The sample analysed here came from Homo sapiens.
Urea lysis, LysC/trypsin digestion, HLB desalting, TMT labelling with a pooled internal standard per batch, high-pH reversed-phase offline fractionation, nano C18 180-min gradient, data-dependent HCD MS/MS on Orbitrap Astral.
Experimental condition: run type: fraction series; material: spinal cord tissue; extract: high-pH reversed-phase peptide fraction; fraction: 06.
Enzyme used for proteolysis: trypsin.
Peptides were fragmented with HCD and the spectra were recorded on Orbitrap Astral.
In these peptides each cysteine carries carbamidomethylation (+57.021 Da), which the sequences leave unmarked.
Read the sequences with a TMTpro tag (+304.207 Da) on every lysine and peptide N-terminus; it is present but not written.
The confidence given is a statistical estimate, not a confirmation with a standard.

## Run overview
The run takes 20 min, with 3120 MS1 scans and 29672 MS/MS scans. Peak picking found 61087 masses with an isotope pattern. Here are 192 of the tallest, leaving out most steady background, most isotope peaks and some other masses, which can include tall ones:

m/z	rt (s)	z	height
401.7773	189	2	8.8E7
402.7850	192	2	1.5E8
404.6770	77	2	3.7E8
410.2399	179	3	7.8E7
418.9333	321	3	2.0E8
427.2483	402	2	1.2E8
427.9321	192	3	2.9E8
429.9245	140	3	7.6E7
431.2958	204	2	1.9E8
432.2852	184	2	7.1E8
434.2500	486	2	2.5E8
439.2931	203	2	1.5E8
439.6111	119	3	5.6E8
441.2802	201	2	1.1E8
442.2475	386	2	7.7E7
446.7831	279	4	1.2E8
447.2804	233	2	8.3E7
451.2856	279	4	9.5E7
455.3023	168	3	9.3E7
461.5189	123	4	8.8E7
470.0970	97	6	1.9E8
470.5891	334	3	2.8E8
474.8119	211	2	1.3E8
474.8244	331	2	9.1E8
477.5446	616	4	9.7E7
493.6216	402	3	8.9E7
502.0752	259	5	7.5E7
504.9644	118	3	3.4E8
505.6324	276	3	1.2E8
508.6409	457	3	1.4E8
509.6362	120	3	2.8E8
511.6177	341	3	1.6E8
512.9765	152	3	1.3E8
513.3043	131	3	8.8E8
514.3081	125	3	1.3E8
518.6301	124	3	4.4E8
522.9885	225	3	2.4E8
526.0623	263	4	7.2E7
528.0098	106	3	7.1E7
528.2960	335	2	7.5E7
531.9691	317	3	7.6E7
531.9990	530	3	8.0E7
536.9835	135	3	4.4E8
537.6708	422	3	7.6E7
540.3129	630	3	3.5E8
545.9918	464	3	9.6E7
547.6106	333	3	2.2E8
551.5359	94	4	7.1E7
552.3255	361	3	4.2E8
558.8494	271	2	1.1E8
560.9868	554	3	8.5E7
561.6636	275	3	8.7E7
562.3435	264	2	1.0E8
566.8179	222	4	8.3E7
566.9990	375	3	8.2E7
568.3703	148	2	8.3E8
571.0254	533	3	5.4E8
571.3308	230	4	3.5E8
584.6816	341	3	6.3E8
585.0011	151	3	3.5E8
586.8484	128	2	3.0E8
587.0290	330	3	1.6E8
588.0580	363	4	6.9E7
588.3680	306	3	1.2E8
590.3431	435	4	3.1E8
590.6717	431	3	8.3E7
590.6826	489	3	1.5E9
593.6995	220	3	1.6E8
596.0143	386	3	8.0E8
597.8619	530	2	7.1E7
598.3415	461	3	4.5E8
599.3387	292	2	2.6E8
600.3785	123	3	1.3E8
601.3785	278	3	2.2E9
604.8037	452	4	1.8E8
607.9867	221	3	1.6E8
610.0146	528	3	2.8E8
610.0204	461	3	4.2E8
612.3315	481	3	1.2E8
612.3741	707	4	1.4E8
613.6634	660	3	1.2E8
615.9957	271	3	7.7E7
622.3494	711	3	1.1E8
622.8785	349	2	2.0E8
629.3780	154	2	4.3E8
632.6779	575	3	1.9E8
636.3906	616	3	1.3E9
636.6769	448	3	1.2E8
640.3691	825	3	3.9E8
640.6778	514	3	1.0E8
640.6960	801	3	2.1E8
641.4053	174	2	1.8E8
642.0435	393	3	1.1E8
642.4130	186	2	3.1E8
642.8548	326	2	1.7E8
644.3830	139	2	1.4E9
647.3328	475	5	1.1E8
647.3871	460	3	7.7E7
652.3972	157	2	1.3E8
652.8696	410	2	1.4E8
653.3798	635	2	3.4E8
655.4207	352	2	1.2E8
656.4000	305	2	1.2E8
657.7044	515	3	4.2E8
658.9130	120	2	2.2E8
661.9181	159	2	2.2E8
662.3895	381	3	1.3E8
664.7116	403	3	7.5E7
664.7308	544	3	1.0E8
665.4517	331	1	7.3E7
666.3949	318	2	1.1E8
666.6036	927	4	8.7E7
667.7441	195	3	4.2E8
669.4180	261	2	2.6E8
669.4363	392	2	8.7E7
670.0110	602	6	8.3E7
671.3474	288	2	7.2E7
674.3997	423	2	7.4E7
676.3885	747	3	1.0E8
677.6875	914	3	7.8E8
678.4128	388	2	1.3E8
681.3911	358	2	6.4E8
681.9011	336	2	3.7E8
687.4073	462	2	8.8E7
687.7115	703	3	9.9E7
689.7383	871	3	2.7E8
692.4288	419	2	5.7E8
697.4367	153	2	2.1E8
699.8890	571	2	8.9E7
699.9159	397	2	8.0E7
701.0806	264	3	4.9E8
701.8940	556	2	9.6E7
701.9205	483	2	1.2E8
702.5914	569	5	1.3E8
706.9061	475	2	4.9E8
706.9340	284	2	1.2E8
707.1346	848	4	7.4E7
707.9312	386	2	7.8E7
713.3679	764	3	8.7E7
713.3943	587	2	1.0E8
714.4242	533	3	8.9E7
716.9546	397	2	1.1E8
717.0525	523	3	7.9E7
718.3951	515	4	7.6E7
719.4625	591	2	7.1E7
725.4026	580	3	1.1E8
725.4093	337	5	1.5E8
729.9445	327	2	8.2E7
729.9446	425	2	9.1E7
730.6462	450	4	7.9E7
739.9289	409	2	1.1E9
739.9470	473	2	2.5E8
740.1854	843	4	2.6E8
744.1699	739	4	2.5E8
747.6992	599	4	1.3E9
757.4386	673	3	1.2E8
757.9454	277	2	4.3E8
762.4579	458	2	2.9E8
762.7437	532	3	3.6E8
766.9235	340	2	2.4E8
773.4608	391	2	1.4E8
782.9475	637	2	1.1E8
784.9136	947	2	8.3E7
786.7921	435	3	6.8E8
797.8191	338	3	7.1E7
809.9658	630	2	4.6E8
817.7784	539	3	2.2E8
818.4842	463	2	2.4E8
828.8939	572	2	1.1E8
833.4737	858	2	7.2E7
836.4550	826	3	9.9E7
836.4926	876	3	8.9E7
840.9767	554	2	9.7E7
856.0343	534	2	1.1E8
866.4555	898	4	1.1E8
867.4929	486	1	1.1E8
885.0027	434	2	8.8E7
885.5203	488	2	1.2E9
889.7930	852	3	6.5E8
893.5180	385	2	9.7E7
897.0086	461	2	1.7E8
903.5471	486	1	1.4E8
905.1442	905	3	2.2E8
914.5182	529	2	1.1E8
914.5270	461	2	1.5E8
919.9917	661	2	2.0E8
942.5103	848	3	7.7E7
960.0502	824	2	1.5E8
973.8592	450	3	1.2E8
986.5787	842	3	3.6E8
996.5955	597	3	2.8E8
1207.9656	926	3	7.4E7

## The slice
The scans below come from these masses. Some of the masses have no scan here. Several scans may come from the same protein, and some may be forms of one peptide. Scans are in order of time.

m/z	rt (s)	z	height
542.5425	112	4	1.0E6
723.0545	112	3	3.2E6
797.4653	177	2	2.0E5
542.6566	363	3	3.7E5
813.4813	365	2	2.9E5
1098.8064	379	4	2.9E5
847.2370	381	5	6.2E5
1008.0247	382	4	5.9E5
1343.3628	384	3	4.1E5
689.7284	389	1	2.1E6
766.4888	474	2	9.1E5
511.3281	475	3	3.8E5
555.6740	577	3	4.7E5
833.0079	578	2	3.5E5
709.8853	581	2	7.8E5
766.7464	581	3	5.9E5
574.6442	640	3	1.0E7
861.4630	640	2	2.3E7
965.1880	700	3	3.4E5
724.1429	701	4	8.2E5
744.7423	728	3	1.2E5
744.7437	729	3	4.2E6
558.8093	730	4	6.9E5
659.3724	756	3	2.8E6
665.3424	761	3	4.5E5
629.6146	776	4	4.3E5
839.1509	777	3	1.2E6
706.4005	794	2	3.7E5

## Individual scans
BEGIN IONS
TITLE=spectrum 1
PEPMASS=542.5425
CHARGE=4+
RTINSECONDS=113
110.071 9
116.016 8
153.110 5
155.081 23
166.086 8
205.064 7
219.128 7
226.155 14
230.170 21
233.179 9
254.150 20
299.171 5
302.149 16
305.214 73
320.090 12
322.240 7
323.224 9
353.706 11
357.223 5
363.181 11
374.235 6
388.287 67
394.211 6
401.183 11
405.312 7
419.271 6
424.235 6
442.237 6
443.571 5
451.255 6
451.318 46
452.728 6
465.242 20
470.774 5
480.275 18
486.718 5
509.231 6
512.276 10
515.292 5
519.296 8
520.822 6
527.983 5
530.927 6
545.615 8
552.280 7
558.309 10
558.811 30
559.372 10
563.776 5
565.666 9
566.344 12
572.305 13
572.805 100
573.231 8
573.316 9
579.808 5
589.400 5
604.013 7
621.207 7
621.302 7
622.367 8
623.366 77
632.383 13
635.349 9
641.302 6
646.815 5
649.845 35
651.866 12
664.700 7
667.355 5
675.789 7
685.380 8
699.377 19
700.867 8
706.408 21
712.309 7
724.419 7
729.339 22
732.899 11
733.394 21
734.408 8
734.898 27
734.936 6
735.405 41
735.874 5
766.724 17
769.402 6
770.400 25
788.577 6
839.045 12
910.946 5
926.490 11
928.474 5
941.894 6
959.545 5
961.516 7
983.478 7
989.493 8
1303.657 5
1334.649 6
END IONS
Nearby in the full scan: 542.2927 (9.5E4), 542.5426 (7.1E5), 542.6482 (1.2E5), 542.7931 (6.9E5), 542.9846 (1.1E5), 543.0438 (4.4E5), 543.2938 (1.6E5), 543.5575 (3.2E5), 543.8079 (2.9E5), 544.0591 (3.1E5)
Match: CSCKPGVM[Oxidation]GDK
Chance of being right: 99%
Interpreted peaks: {"PGV internal": 254.150, "cleaved tag": 305.214, "M[Oxidation]GD internal": 320.090, "PGVM[Oxidation] internal": 401.183, "y1": 451.318, "b1": 465.242, "y7-CH4SO++": 480.275, "y7++": 512.276, "b2": 552.280, "y2": 566.344, "b4++": 572.805, "PGVM[Oxidation]GD internal": 573.231, "y3": 623.366, "b6++": 649.845, "b7++": 699.377, "b3": 712.309, "y4": 770.400, "y6": 926.490, "y7-CH4SO": 959.545}

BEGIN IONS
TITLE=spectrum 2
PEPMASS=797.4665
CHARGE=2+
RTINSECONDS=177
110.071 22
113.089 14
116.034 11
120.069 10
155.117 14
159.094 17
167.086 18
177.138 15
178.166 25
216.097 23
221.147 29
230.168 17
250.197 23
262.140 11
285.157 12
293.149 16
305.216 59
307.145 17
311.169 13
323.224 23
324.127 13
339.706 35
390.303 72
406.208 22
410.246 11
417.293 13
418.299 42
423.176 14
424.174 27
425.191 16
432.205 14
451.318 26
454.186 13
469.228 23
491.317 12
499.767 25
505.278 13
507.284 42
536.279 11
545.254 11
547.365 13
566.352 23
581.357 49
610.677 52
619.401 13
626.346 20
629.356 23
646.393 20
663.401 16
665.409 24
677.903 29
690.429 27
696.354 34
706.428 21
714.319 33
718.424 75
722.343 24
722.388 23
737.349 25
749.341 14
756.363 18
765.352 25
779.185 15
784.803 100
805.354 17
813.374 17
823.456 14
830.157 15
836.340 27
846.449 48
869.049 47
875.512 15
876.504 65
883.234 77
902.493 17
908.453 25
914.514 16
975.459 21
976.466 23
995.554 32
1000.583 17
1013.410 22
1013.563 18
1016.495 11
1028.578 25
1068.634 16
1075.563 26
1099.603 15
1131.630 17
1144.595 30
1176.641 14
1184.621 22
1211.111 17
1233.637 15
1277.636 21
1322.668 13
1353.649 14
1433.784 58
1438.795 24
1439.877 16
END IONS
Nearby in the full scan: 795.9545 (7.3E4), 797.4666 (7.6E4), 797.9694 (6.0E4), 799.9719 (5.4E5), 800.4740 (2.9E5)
Match: IYHPNVDK
Chance of being right: 98%
Interpreted peaks: {"immonium H": 110.071, "PNV internal": 311.169, "a1": 390.303, "b1": 418.299, "y1": 451.318, "y6++": 507.284, "b2": 581.357, "y3": 665.409, "a3": 690.429, "b3": 718.424, "y5": 876.504, "y6-H2O": 995.554, "a6": 1000.583, "y6": 1013.563, "b6": 1028.578, "y7": 1176.641}

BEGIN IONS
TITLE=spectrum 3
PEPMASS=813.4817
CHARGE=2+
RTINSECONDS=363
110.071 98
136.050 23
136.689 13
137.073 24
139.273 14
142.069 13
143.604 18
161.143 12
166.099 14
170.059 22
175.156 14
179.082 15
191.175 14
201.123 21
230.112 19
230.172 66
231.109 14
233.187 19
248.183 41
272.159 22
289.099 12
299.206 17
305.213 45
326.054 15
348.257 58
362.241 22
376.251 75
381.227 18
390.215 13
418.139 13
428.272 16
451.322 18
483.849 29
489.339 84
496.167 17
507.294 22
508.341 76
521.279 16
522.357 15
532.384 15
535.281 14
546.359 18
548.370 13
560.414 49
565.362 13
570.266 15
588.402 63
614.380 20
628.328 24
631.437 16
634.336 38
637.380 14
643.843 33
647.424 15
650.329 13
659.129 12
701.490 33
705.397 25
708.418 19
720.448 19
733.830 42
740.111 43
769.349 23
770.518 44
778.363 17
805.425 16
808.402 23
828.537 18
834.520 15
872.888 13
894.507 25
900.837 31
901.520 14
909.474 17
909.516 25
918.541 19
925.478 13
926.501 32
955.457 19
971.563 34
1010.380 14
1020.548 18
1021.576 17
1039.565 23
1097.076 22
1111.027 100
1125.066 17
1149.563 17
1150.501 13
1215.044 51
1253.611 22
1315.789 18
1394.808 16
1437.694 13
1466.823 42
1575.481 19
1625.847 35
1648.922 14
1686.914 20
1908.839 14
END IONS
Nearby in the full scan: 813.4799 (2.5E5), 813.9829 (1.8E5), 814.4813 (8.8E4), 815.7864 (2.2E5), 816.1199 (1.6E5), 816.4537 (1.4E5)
Match: AIVICGAEGK
Chance of being right: 99%
Interpreted peaks: {"CGA internal": 289.099, "cleaved tag": 305.213, "a1": 348.257, "b1": 376.251, "CGAE internal": 418.139, "y1": 451.322, "b2": 489.339, "y2": 508.341, "a3": 560.414, "b3": 588.402, "y3": 637.380, "b4": 701.490, "y4": 708.418, "b6": 918.541, "y6": 925.478, "b7-H2O": 971.563, "y7-H2O": 1020.548}

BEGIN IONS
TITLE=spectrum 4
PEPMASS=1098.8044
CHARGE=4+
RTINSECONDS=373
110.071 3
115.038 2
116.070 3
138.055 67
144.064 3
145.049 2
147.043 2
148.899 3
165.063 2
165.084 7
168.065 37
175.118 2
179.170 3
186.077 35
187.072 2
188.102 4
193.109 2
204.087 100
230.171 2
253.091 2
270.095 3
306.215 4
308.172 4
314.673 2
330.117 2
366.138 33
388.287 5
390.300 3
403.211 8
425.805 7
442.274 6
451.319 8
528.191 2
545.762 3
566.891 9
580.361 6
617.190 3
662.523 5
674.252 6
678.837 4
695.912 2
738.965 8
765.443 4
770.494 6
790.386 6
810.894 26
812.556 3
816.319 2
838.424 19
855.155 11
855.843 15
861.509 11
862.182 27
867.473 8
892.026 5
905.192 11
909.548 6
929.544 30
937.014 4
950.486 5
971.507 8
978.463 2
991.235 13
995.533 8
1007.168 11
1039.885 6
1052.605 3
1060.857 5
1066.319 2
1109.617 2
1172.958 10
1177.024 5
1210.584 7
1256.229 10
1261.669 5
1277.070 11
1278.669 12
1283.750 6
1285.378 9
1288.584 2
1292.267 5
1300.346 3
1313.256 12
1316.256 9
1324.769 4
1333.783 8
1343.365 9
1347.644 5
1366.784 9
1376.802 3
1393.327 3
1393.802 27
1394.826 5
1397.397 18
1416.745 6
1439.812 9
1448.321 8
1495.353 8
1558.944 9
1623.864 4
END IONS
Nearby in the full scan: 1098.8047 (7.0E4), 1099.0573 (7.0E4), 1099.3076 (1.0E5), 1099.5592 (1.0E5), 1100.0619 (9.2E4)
Match: none found

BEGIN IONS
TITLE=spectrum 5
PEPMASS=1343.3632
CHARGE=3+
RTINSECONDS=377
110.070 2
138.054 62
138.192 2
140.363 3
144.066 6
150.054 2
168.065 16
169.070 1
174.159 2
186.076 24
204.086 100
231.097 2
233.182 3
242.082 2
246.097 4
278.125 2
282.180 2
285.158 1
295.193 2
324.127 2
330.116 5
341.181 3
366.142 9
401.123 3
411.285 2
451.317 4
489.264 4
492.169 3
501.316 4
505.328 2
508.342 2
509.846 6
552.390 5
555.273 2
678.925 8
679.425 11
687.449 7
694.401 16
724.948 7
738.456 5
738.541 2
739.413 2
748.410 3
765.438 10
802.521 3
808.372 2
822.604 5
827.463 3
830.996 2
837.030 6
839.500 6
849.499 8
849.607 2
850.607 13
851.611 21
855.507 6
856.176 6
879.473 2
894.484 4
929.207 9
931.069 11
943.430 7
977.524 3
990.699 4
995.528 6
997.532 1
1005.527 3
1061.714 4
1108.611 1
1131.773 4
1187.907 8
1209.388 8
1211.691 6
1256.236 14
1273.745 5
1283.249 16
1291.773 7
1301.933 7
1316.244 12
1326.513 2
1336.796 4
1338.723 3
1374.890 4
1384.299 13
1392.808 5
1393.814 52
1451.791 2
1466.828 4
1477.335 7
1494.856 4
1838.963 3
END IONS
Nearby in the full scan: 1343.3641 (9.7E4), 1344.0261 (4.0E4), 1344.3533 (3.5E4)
Match: KIPAINQTITEANEK plus an N-glycan near 1445 Da; its composition is open, taking the precursor as the M+1 isotope peak
Chance of being right: 90%
Interpreted peaks: {"HexNAc fragment": 138.054, "HexNAc fragment": 144.066, "HexNAc-2H2O": 168.065, "HexNAc-2H2O iso1": 169.070, "HexNAc-H2O": 186.076, "HexNAc": 204.086, "TE internal": 231.097, "IPA internal": 282.180, "HexHexNAc": 366.142, "y1": 451.317, "y6-H2O++": 489.264, "b4++": 509.846, "b7-NH3++": 678.925, "b7-NH3++ iso1": 679.425, "b7++": 687.449, "y3": 694.401, "y4-NH3": 748.410, "y4": 765.438, "a2": 822.604, "b2": 850.607, "y5": 894.484, "Y1+++": 929.207, "y6-H2O": 977.524, "y6": 995.528, "y7": 1108.611, "b5": 1131.773, "Y0++": 1291.773, "Y2++": 1494.856}

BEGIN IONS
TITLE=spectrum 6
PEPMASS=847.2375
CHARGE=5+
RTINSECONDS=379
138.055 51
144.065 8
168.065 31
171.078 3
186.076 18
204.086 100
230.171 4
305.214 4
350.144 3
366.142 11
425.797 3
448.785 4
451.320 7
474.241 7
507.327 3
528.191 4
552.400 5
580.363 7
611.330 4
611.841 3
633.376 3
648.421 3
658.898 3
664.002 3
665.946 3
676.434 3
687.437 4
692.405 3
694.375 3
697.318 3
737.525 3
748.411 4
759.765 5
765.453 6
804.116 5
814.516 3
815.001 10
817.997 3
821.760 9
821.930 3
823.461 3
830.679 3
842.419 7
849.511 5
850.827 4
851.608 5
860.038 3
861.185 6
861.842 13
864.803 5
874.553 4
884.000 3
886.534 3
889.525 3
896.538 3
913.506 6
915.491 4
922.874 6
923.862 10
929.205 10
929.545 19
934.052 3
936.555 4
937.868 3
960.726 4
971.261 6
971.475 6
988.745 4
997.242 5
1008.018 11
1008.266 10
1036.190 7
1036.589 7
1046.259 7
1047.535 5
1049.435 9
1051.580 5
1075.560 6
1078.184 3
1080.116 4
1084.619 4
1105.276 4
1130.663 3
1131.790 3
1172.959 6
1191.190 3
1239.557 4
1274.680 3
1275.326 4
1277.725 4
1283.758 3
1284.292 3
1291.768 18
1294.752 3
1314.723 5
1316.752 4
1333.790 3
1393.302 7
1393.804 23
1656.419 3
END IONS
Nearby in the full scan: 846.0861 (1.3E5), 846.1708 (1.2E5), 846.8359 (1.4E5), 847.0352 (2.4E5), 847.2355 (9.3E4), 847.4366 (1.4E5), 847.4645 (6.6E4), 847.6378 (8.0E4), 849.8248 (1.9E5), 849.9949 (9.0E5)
Match: KIPAINQTITEANEK carrying about 1648 Da of N-glycan of unsettled composition, taking the precursor as the M+2 isotope peak
Chance of being right: 90%
Interpreted peaks: {"HexNAc fragment": 138.055, "HexNAc fragment": 144.065, "HexNAc-2H2O": 168.065, "HexNAc-H2O": 186.076, "HexNAc": 204.086, "cleaved tag": 305.214, "HexHexNAc": 366.142, "b2++": 425.797, "y1": 451.320, "Hex2HexNAc": 528.191, "y2": 580.363, "b7++": 687.437, "b1": 737.525, "y4-NH3": 748.411, "y4": 765.453, "Y1+++": 929.205, "Y1+++ iso1": 929.545, "b12-NH3++": 936.555, "b5": 1131.790, "Y0++": 1291.768, "Y1++": 1393.302}

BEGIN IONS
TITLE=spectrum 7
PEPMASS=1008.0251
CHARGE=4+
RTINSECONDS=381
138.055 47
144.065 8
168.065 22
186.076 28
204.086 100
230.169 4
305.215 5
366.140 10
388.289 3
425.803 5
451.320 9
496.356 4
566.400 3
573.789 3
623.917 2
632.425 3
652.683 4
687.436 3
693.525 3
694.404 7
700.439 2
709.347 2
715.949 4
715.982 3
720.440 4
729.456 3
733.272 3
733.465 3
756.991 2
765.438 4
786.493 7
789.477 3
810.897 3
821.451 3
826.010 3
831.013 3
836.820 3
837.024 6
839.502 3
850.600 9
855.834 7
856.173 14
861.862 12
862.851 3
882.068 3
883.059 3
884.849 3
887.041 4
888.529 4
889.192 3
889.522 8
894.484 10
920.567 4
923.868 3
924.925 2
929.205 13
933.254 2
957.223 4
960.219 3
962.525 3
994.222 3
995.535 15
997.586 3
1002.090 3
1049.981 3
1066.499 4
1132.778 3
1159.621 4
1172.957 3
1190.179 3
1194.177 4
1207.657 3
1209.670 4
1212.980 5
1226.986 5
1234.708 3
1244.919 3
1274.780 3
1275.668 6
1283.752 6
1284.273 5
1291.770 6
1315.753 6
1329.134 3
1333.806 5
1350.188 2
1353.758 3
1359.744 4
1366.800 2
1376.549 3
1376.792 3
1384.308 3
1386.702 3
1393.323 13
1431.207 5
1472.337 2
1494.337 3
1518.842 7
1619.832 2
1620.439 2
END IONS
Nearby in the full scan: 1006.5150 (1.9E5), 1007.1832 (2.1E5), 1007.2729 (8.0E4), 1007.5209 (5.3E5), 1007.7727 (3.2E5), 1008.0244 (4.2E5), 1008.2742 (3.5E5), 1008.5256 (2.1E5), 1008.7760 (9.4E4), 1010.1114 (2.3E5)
Match: KIPAINQTITEANEK, glycosylated (about 1445 Da of glycan, composition uncertain), taking the precursor as the M+2 isotope peak
Chance of being right: 90%
Interpreted peaks: {"HexNAc fragment": 138.055, "HexNAc fragment": 144.065, "HexNAc-2H2O": 168.065, "HexNAc-H2O": 186.076, "HexNAc": 204.086, "cleaved tag": 305.215, "HexHexNAc": 366.140, "b2++": 425.803, "y1": 451.320, "b7++": 687.436, "y3": 694.404, "b8-NH3++": 729.456, "y4": 765.438, "b2": 850.600, "y5": 894.484, "Y1+++": 929.205, "y6": 995.535, "b13++": 1002.090, "y8": 1209.670, "Y0++": 1291.770, "Y1++": 1393.323}

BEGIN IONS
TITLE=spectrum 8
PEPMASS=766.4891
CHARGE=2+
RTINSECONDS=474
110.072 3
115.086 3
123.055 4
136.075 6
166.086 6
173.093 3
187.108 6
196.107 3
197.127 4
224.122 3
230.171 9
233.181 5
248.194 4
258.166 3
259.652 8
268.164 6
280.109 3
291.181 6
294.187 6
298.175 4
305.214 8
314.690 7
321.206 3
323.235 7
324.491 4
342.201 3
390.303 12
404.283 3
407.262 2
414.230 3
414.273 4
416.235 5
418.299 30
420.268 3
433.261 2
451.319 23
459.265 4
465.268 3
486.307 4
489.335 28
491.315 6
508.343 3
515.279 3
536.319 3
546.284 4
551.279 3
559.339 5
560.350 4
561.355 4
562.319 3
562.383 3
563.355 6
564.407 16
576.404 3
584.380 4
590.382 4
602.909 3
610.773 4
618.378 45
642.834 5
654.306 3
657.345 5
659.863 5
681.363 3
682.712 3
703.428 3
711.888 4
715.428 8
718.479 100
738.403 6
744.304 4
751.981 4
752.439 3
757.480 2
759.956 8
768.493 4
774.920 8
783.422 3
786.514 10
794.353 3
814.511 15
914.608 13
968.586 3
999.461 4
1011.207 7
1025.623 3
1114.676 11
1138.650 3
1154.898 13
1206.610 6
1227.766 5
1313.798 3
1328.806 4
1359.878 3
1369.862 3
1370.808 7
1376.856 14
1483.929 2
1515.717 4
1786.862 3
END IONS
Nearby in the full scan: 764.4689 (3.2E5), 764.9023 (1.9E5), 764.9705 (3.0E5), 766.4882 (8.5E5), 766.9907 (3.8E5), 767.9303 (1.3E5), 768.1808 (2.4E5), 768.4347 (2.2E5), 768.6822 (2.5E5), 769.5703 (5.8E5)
Match: LAEPVPGIK
Chance of being right: 99%
Interpreted peaks: {"PV internal": 197.127, "PGI internal": 268.164, "cleaved tag": 305.214, "a1": 390.303, "b1": 418.299, "y1": 451.319, "b2": 489.335, "y2": 564.407, "a3": 590.382, "b3": 618.378, "b4": 715.428, "y4": 718.479, "prec-H2O++": 757.480, "b5": 814.511, "y6": 914.608, "b7": 968.586, "y7-H2O": 1025.623, "y8": 1114.676}

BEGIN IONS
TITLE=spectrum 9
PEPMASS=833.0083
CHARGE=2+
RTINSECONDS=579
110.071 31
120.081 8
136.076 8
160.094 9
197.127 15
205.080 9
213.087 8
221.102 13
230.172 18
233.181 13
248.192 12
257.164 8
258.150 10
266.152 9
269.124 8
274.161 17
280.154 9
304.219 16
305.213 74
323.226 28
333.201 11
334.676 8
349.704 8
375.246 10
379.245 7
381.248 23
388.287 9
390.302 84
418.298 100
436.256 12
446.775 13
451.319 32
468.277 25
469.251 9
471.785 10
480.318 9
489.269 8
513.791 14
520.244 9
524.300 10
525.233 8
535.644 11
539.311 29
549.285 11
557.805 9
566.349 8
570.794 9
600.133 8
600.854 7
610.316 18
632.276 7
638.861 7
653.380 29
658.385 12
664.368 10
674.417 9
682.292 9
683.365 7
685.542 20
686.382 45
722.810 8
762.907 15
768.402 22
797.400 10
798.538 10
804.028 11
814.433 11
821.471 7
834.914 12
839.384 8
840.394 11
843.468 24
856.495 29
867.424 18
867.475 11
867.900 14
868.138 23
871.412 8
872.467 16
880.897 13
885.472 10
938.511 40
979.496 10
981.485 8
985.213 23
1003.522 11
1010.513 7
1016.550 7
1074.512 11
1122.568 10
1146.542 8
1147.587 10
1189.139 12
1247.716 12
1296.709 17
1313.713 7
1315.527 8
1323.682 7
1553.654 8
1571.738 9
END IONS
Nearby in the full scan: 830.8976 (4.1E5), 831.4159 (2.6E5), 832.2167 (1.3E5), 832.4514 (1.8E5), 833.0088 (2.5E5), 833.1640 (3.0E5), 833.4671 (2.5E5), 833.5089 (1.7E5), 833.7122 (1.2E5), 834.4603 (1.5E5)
Match: IPVIAVDSDK
Chance of being right: 99%
Interpreted peaks: {"cleaved tag": 305.213, "PVIA internal": 381.248, "a1": 390.302, "b1": 418.298, "y1": 451.319, "PVIAV internal": 480.318, "y2": 566.349, "y3": 653.380, "y4": 768.402, "b5": 798.538, "y5": 867.475, "y6": 938.511, "y9": 1247.716}

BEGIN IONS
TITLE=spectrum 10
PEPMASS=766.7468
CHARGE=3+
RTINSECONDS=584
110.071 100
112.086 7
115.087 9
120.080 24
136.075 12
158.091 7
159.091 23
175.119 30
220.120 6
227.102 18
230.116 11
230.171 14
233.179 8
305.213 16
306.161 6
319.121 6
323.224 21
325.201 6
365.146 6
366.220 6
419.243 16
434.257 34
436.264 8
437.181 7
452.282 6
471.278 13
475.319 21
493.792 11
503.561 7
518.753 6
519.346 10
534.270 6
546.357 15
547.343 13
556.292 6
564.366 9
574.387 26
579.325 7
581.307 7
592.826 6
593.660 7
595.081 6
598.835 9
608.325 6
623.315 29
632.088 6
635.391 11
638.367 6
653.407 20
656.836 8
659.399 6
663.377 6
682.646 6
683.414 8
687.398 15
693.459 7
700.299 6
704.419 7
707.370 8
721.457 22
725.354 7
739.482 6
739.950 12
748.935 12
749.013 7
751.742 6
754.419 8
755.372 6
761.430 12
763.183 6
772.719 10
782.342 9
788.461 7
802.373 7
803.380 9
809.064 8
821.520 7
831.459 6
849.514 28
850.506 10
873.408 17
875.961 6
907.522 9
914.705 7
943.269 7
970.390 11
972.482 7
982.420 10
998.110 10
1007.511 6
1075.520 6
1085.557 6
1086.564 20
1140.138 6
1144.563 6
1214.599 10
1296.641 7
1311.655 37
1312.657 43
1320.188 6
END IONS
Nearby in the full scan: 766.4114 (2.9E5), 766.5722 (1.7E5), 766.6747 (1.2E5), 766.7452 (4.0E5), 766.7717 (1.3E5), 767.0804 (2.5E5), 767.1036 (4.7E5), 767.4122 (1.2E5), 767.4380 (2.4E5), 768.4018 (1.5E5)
Match: GIVFQHPEIVAHMDLMR selected as M+1
Chance of being right: 99%
Interpreted peaks: {"immonium H": 110.071, "immonium R-NH3": 112.086, "immonium F": 120.080, "y1-NH3": 158.091, "y1": 175.119, "cleaved tag": 305.213, "y2": 306.161, "y3": 419.243, "b2": 475.319, "b6++": 493.792, "y4": 534.270, "b3": 574.387, "b9++": 663.377, "a4": 693.459, "b4": 721.457, "y6": 802.373, "y6 iso1": 803.380, "a5": 821.520, "b5": 849.514, "y7": 873.408, "y8": 972.482, "y9": 1085.557, "y9 iso1": 1086.564, "y10": 1214.599, "y11": 1311.655, "y11 iso1": 1312.657}

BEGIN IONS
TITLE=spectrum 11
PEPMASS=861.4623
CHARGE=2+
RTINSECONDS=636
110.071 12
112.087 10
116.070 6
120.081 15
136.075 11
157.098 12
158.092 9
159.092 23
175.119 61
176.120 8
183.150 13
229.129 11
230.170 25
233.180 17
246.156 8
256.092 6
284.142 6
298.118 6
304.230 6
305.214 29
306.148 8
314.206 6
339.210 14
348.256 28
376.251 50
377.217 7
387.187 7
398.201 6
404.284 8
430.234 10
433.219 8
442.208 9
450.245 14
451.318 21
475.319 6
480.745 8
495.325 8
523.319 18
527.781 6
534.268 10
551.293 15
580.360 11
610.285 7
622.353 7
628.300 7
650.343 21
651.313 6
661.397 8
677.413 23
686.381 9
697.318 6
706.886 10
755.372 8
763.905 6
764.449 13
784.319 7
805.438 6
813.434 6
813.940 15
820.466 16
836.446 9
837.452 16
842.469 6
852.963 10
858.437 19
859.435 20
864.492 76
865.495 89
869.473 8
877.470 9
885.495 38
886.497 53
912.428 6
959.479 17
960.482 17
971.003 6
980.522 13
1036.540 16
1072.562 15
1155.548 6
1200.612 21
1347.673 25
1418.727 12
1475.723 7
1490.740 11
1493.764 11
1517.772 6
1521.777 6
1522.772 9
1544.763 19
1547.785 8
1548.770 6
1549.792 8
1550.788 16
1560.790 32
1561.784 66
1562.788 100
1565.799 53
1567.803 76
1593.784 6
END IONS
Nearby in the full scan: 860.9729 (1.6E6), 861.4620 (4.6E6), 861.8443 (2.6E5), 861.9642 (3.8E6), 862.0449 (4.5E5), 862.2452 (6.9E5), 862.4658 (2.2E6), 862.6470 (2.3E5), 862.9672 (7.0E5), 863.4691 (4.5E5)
Match: AFYGDTLVTGFAR
Chance of being right: 99%
Interpreted peaks: {"immonium R-NH3": 112.087, "immonium F": 120.081, "immonium Y": 136.075, "y1-NH3": 158.092, "y1": 175.119, "y1 iso1": 176.120, "y2-NH3": 229.129, "y2": 246.156, "cleaved tag": 305.214, "TLV internal": 314.206, "a1": 348.256, "b1": 376.251, "GDTL internal": 387.187, "y4-NH3": 433.219, "y4": 450.245, "a2": 495.325, "b2": 523.319, "y5-NH3": 534.268, "y5": 551.293, "b3": 686.381, "b5": 858.437, "b5 iso1": 859.435, "y8": 864.492, "b6": 959.479, "b6 iso1": 960.482, "y10": 1036.540, "b7": 1072.562}

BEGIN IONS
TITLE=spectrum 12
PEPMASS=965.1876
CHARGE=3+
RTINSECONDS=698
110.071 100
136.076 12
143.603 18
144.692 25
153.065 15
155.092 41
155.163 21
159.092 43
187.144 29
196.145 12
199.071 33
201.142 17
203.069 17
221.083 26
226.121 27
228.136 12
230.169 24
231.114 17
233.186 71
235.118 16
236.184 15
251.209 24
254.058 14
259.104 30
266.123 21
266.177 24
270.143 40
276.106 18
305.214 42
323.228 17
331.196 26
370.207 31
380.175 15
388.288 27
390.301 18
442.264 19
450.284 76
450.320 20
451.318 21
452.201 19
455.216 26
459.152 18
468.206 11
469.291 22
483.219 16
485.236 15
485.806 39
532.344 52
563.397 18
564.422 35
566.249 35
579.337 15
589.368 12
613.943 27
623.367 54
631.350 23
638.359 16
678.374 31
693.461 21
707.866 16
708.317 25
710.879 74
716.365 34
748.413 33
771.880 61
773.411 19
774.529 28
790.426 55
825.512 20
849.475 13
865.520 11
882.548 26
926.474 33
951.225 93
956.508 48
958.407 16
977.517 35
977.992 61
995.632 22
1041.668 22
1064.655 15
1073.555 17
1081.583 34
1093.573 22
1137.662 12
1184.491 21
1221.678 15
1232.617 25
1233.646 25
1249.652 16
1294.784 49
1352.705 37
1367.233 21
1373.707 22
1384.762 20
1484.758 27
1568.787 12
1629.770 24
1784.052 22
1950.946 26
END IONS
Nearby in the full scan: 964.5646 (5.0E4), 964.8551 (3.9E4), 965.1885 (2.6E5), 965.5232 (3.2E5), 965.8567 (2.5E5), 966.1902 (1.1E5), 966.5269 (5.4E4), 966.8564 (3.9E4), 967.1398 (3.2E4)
Match: INESTQNWHQLENIGNFIK
Chance of being right: 99%
Interpreted peaks: {"immonium H": 110.071, "immonium W": 159.092, "cleaved tag": 305.214, "a1": 390.301, "y1": 451.318, "b2": 532.344, "y3-H2O": 693.461, "b9++": 707.866, "b4": 748.413, "b10++": 771.880, "y4": 825.512, "b5": 849.475, "y5-NH3": 865.520, "y5": 882.548, "b6": 977.517, "y6": 995.632, "y15++": 1073.555, "y8-NH3": 1221.678}

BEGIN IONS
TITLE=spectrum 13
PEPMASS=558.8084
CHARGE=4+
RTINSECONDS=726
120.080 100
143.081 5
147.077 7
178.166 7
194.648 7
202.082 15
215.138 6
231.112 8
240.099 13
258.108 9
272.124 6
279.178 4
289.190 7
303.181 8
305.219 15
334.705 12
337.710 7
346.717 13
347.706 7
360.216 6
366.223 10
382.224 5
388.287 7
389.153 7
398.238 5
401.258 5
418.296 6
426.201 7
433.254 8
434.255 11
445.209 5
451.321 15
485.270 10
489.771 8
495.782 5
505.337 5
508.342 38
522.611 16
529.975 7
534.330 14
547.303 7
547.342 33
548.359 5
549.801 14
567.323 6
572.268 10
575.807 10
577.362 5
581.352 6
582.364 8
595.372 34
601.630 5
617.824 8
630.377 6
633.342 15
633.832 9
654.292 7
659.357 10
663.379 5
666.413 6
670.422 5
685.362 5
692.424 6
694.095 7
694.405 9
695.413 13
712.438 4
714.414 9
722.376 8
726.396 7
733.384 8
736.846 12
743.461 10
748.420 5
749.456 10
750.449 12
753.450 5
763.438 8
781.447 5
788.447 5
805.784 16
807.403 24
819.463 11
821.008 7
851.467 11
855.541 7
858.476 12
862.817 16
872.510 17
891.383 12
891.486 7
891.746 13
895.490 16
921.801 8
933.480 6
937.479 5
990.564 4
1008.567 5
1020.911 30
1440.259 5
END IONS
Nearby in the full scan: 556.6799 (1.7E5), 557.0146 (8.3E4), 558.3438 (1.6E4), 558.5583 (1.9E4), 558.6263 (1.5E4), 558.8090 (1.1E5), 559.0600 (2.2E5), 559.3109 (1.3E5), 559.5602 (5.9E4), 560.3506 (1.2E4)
Match: ELFSNLQEFAGPSGK
Chance of being right: 99%
Interpreted peaks: {"immonium F": 120.080, "y3-H2O++": 289.190, "y4-H2O++": 337.710, "y4++": 346.717, "y5-H2O++": 366.223, "b1": 434.255, "y1": 451.321, "y2": 508.342, "b2": 547.342, "y3-H2O": 577.362, "y3": 595.372, "a3": 666.413, "y4": 692.424, "b3": 694.405, "y11++": 726.396, "y5": 749.456, "a4": 753.450, "b4-H2O": 763.438, "b4": 781.447, "y14-NH3++": 891.486, "b5": 895.490, "b6-H2O": 990.564, "b6": 1008.567}

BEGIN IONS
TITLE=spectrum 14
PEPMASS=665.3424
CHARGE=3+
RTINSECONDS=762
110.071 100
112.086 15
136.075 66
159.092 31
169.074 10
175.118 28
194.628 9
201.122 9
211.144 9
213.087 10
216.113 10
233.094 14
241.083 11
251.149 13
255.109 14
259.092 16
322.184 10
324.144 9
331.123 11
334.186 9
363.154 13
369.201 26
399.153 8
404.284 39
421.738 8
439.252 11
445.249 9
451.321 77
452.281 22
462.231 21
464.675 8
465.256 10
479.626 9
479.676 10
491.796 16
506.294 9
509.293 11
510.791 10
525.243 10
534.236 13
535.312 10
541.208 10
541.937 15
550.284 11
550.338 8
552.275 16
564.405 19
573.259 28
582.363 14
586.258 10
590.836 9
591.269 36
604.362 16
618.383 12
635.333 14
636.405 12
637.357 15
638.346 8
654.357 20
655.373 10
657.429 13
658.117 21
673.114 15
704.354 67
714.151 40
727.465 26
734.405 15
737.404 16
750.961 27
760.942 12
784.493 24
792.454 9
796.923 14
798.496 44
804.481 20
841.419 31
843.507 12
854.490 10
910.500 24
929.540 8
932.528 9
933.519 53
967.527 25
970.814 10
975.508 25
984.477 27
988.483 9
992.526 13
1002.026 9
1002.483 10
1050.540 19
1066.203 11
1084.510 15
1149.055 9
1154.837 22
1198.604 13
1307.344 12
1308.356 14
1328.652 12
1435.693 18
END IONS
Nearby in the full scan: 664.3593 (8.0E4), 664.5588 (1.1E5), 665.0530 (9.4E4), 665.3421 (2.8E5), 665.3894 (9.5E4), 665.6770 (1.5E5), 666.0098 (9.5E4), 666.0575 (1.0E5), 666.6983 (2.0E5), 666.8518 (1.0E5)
Match: FVDMLGWHLETADR
Chance of being right: 99%
Interpreted peaks: {"immonium H": 110.071, "immonium R-NH3": 112.086, "immonium W": 159.092, "y1": 175.118, "b1": 452.281, "y4": 462.231, "y5-H2O": 573.259, "y5": 591.269, "y6": 704.354, "y7": 841.419, "b5": 910.500, "b6": 967.527, "y9": 1084.510, "y11": 1328.652}

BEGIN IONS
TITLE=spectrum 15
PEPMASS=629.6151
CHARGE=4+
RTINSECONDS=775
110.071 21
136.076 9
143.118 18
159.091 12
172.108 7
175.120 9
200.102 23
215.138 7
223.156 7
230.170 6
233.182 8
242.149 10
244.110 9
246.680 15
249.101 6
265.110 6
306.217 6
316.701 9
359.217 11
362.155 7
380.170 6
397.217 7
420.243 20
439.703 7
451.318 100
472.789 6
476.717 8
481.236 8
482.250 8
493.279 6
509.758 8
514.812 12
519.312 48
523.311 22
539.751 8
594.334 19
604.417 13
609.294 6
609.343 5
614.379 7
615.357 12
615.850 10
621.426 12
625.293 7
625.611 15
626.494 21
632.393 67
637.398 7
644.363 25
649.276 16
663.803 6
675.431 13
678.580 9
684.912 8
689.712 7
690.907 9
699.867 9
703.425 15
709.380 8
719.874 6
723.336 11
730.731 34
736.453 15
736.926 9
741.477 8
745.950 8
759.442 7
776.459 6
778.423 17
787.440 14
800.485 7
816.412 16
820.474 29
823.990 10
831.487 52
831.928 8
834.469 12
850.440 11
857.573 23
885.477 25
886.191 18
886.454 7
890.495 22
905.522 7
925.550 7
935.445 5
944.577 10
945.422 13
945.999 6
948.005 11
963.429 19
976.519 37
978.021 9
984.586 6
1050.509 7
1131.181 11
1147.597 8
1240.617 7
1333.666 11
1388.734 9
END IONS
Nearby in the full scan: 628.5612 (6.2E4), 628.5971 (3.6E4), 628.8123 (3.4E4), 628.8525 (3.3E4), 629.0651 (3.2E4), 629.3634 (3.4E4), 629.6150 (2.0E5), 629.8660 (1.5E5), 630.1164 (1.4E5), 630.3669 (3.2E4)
Match: DVLAQITELHQNLDGLK
Chance of being right: 99%
Interpreted peaks: {"immonium H": 110.071, "b1": 420.243, "y1": 451.318, "TELH internal": 481.236, "b2": 519.312, "b3-H2O": 614.379, "y3": 621.426, "b3": 632.393, "a4": 675.431, "b4": 703.425, "y4": 736.453, "b5": 831.487, "y12-NH3++": 834.469, "b13++": 890.495, "b6": 944.577, "b14++": 948.005, "b15++": 976.519}

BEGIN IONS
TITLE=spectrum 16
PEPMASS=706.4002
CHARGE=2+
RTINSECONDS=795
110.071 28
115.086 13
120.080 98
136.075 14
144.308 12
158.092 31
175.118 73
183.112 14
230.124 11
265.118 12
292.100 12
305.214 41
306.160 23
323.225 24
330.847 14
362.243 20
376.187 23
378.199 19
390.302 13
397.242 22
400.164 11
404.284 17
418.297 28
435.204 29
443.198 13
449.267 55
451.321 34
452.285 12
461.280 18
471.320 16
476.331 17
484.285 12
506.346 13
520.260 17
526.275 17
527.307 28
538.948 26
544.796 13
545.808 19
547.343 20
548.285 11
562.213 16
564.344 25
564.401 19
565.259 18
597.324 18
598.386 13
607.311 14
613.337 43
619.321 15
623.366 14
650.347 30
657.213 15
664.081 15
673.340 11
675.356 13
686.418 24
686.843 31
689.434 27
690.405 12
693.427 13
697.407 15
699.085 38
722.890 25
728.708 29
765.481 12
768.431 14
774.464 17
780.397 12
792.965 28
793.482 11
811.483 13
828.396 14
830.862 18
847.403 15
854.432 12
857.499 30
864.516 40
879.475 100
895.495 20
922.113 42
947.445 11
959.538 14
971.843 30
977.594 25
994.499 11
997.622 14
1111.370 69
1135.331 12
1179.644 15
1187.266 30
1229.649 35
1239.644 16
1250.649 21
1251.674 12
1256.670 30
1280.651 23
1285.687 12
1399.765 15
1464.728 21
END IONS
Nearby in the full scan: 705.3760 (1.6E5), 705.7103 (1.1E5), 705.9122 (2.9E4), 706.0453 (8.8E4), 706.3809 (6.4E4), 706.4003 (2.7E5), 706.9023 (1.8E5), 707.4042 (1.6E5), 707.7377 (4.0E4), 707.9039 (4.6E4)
Match: IDFLAIEMR
Chance of being right: 99%
Interpreted peaks: {"immonium F": 120.080, "y1-NH3": 158.092, "y1": 175.118, "cleaved tag": 305.214, "y2": 306.160, "DFL internal": 376.187, "a1": 390.302, "b1": 418.297, "y3": 435.204, "y4": 548.285, "y5": 619.321, "prec-H2O++": 697.407, "a4": 765.481, "b4": 793.482, "b5": 864.516, "y7": 879.475, "b6": 977.594, "y8": 994.499}

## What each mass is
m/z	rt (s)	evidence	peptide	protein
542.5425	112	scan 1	CSCKPGVM[Oxidation]GDK	LAMC1
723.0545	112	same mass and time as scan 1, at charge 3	CSCKPGVM[Oxidation]GDK	LAMC1
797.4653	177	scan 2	IYHPNVDK	UBE2N (or a close relative)
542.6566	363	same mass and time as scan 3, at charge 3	AIVICGAEGK	EHHADH
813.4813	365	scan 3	AIVICGAEGK	EHHADH
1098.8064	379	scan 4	unassigned	-
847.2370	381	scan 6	KIPAINQTITEANEK carrying about 1648 Da of N-glycan of unsettled composition, taking the precursor as the M+2 isotope peak	LAMC1
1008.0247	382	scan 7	KIPAINQTITEANEK plus an N-glycan near 1445 Da; its composition is open, taking the precursor as the M+2 isotope peak	LAMC1
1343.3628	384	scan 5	KIPAINQTITEANEK, glycosylated (about 1445 Da of glycan, composition uncertain), taking the precursor as the M+1 isotope peak	LAMC1
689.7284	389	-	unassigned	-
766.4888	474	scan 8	LAEPVPGIK	UBE2N (or a close relative)
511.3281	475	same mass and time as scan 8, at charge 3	LAEPVPGIK	UBE2N (or a close relative)
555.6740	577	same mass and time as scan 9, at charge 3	IPVIAVDSDK	EHHADH
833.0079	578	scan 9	IPVIAVDSDK	EHHADH
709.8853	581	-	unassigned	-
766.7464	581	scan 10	GIVFQHPEIVAHMDLMR selected as M+1	LAMA2
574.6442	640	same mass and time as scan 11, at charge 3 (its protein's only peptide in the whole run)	AFYGDTLVTGFAR	MCCC2 (rests on one peptide)
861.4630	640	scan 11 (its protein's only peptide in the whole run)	AFYGDTLVTGFAR	MCCC2 (rests on one peptide)
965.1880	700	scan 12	INESTQNWHQLENIGNFIK	CNN1
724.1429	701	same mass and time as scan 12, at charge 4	INESTQNWHQLENIGNFIK	CNN1
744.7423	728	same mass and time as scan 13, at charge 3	ELFSNLQEFAGPSGK	TMT1A
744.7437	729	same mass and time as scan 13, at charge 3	ELFSNLQEFAGPSGK	TMT1A
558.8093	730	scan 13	ELFSNLQEFAGPSGK	TMT1A
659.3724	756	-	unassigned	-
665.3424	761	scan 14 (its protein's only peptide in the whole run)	FVDMLGWHLETADR	LAMA3 (rests on one peptide)
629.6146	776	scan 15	DVLAQITELHQNLDGLK	LAMA2
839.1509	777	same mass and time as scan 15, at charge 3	DVLAQITELHQNLDGLK	LAMA2
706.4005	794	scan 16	IDFLAIEMR	LAMA2

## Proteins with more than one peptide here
- Scans 1, 5, 6 and 7: 2 peptides of Laminin subunit gamma-1 (LAMC1, P11047). These scans cover residues 416-426 and 1390-1404 of its 1609 residues.
- Scans 2 and 8: 2 peptides of Ubiquitin-conjugating enzyme E2 N (UBE2N, P61088). These scans cover residues 16-24 and 75-82 of its 152 residues. Each could also come from a close relative.
- Scans 3 and 9: 2 peptides of Peroxisomal bifunctional enzyme (EHHADH, Q08426). These scans cover residues 47-56 and 321-330 of its 723 residues.
- Scans 10, 15 and 16: 3 peptides of Laminin subunit alpha-2 (LAMA2, P24043). These scans cover residues 1209-1225, 2050-2066 and 2192-2200 of its 3122 residues.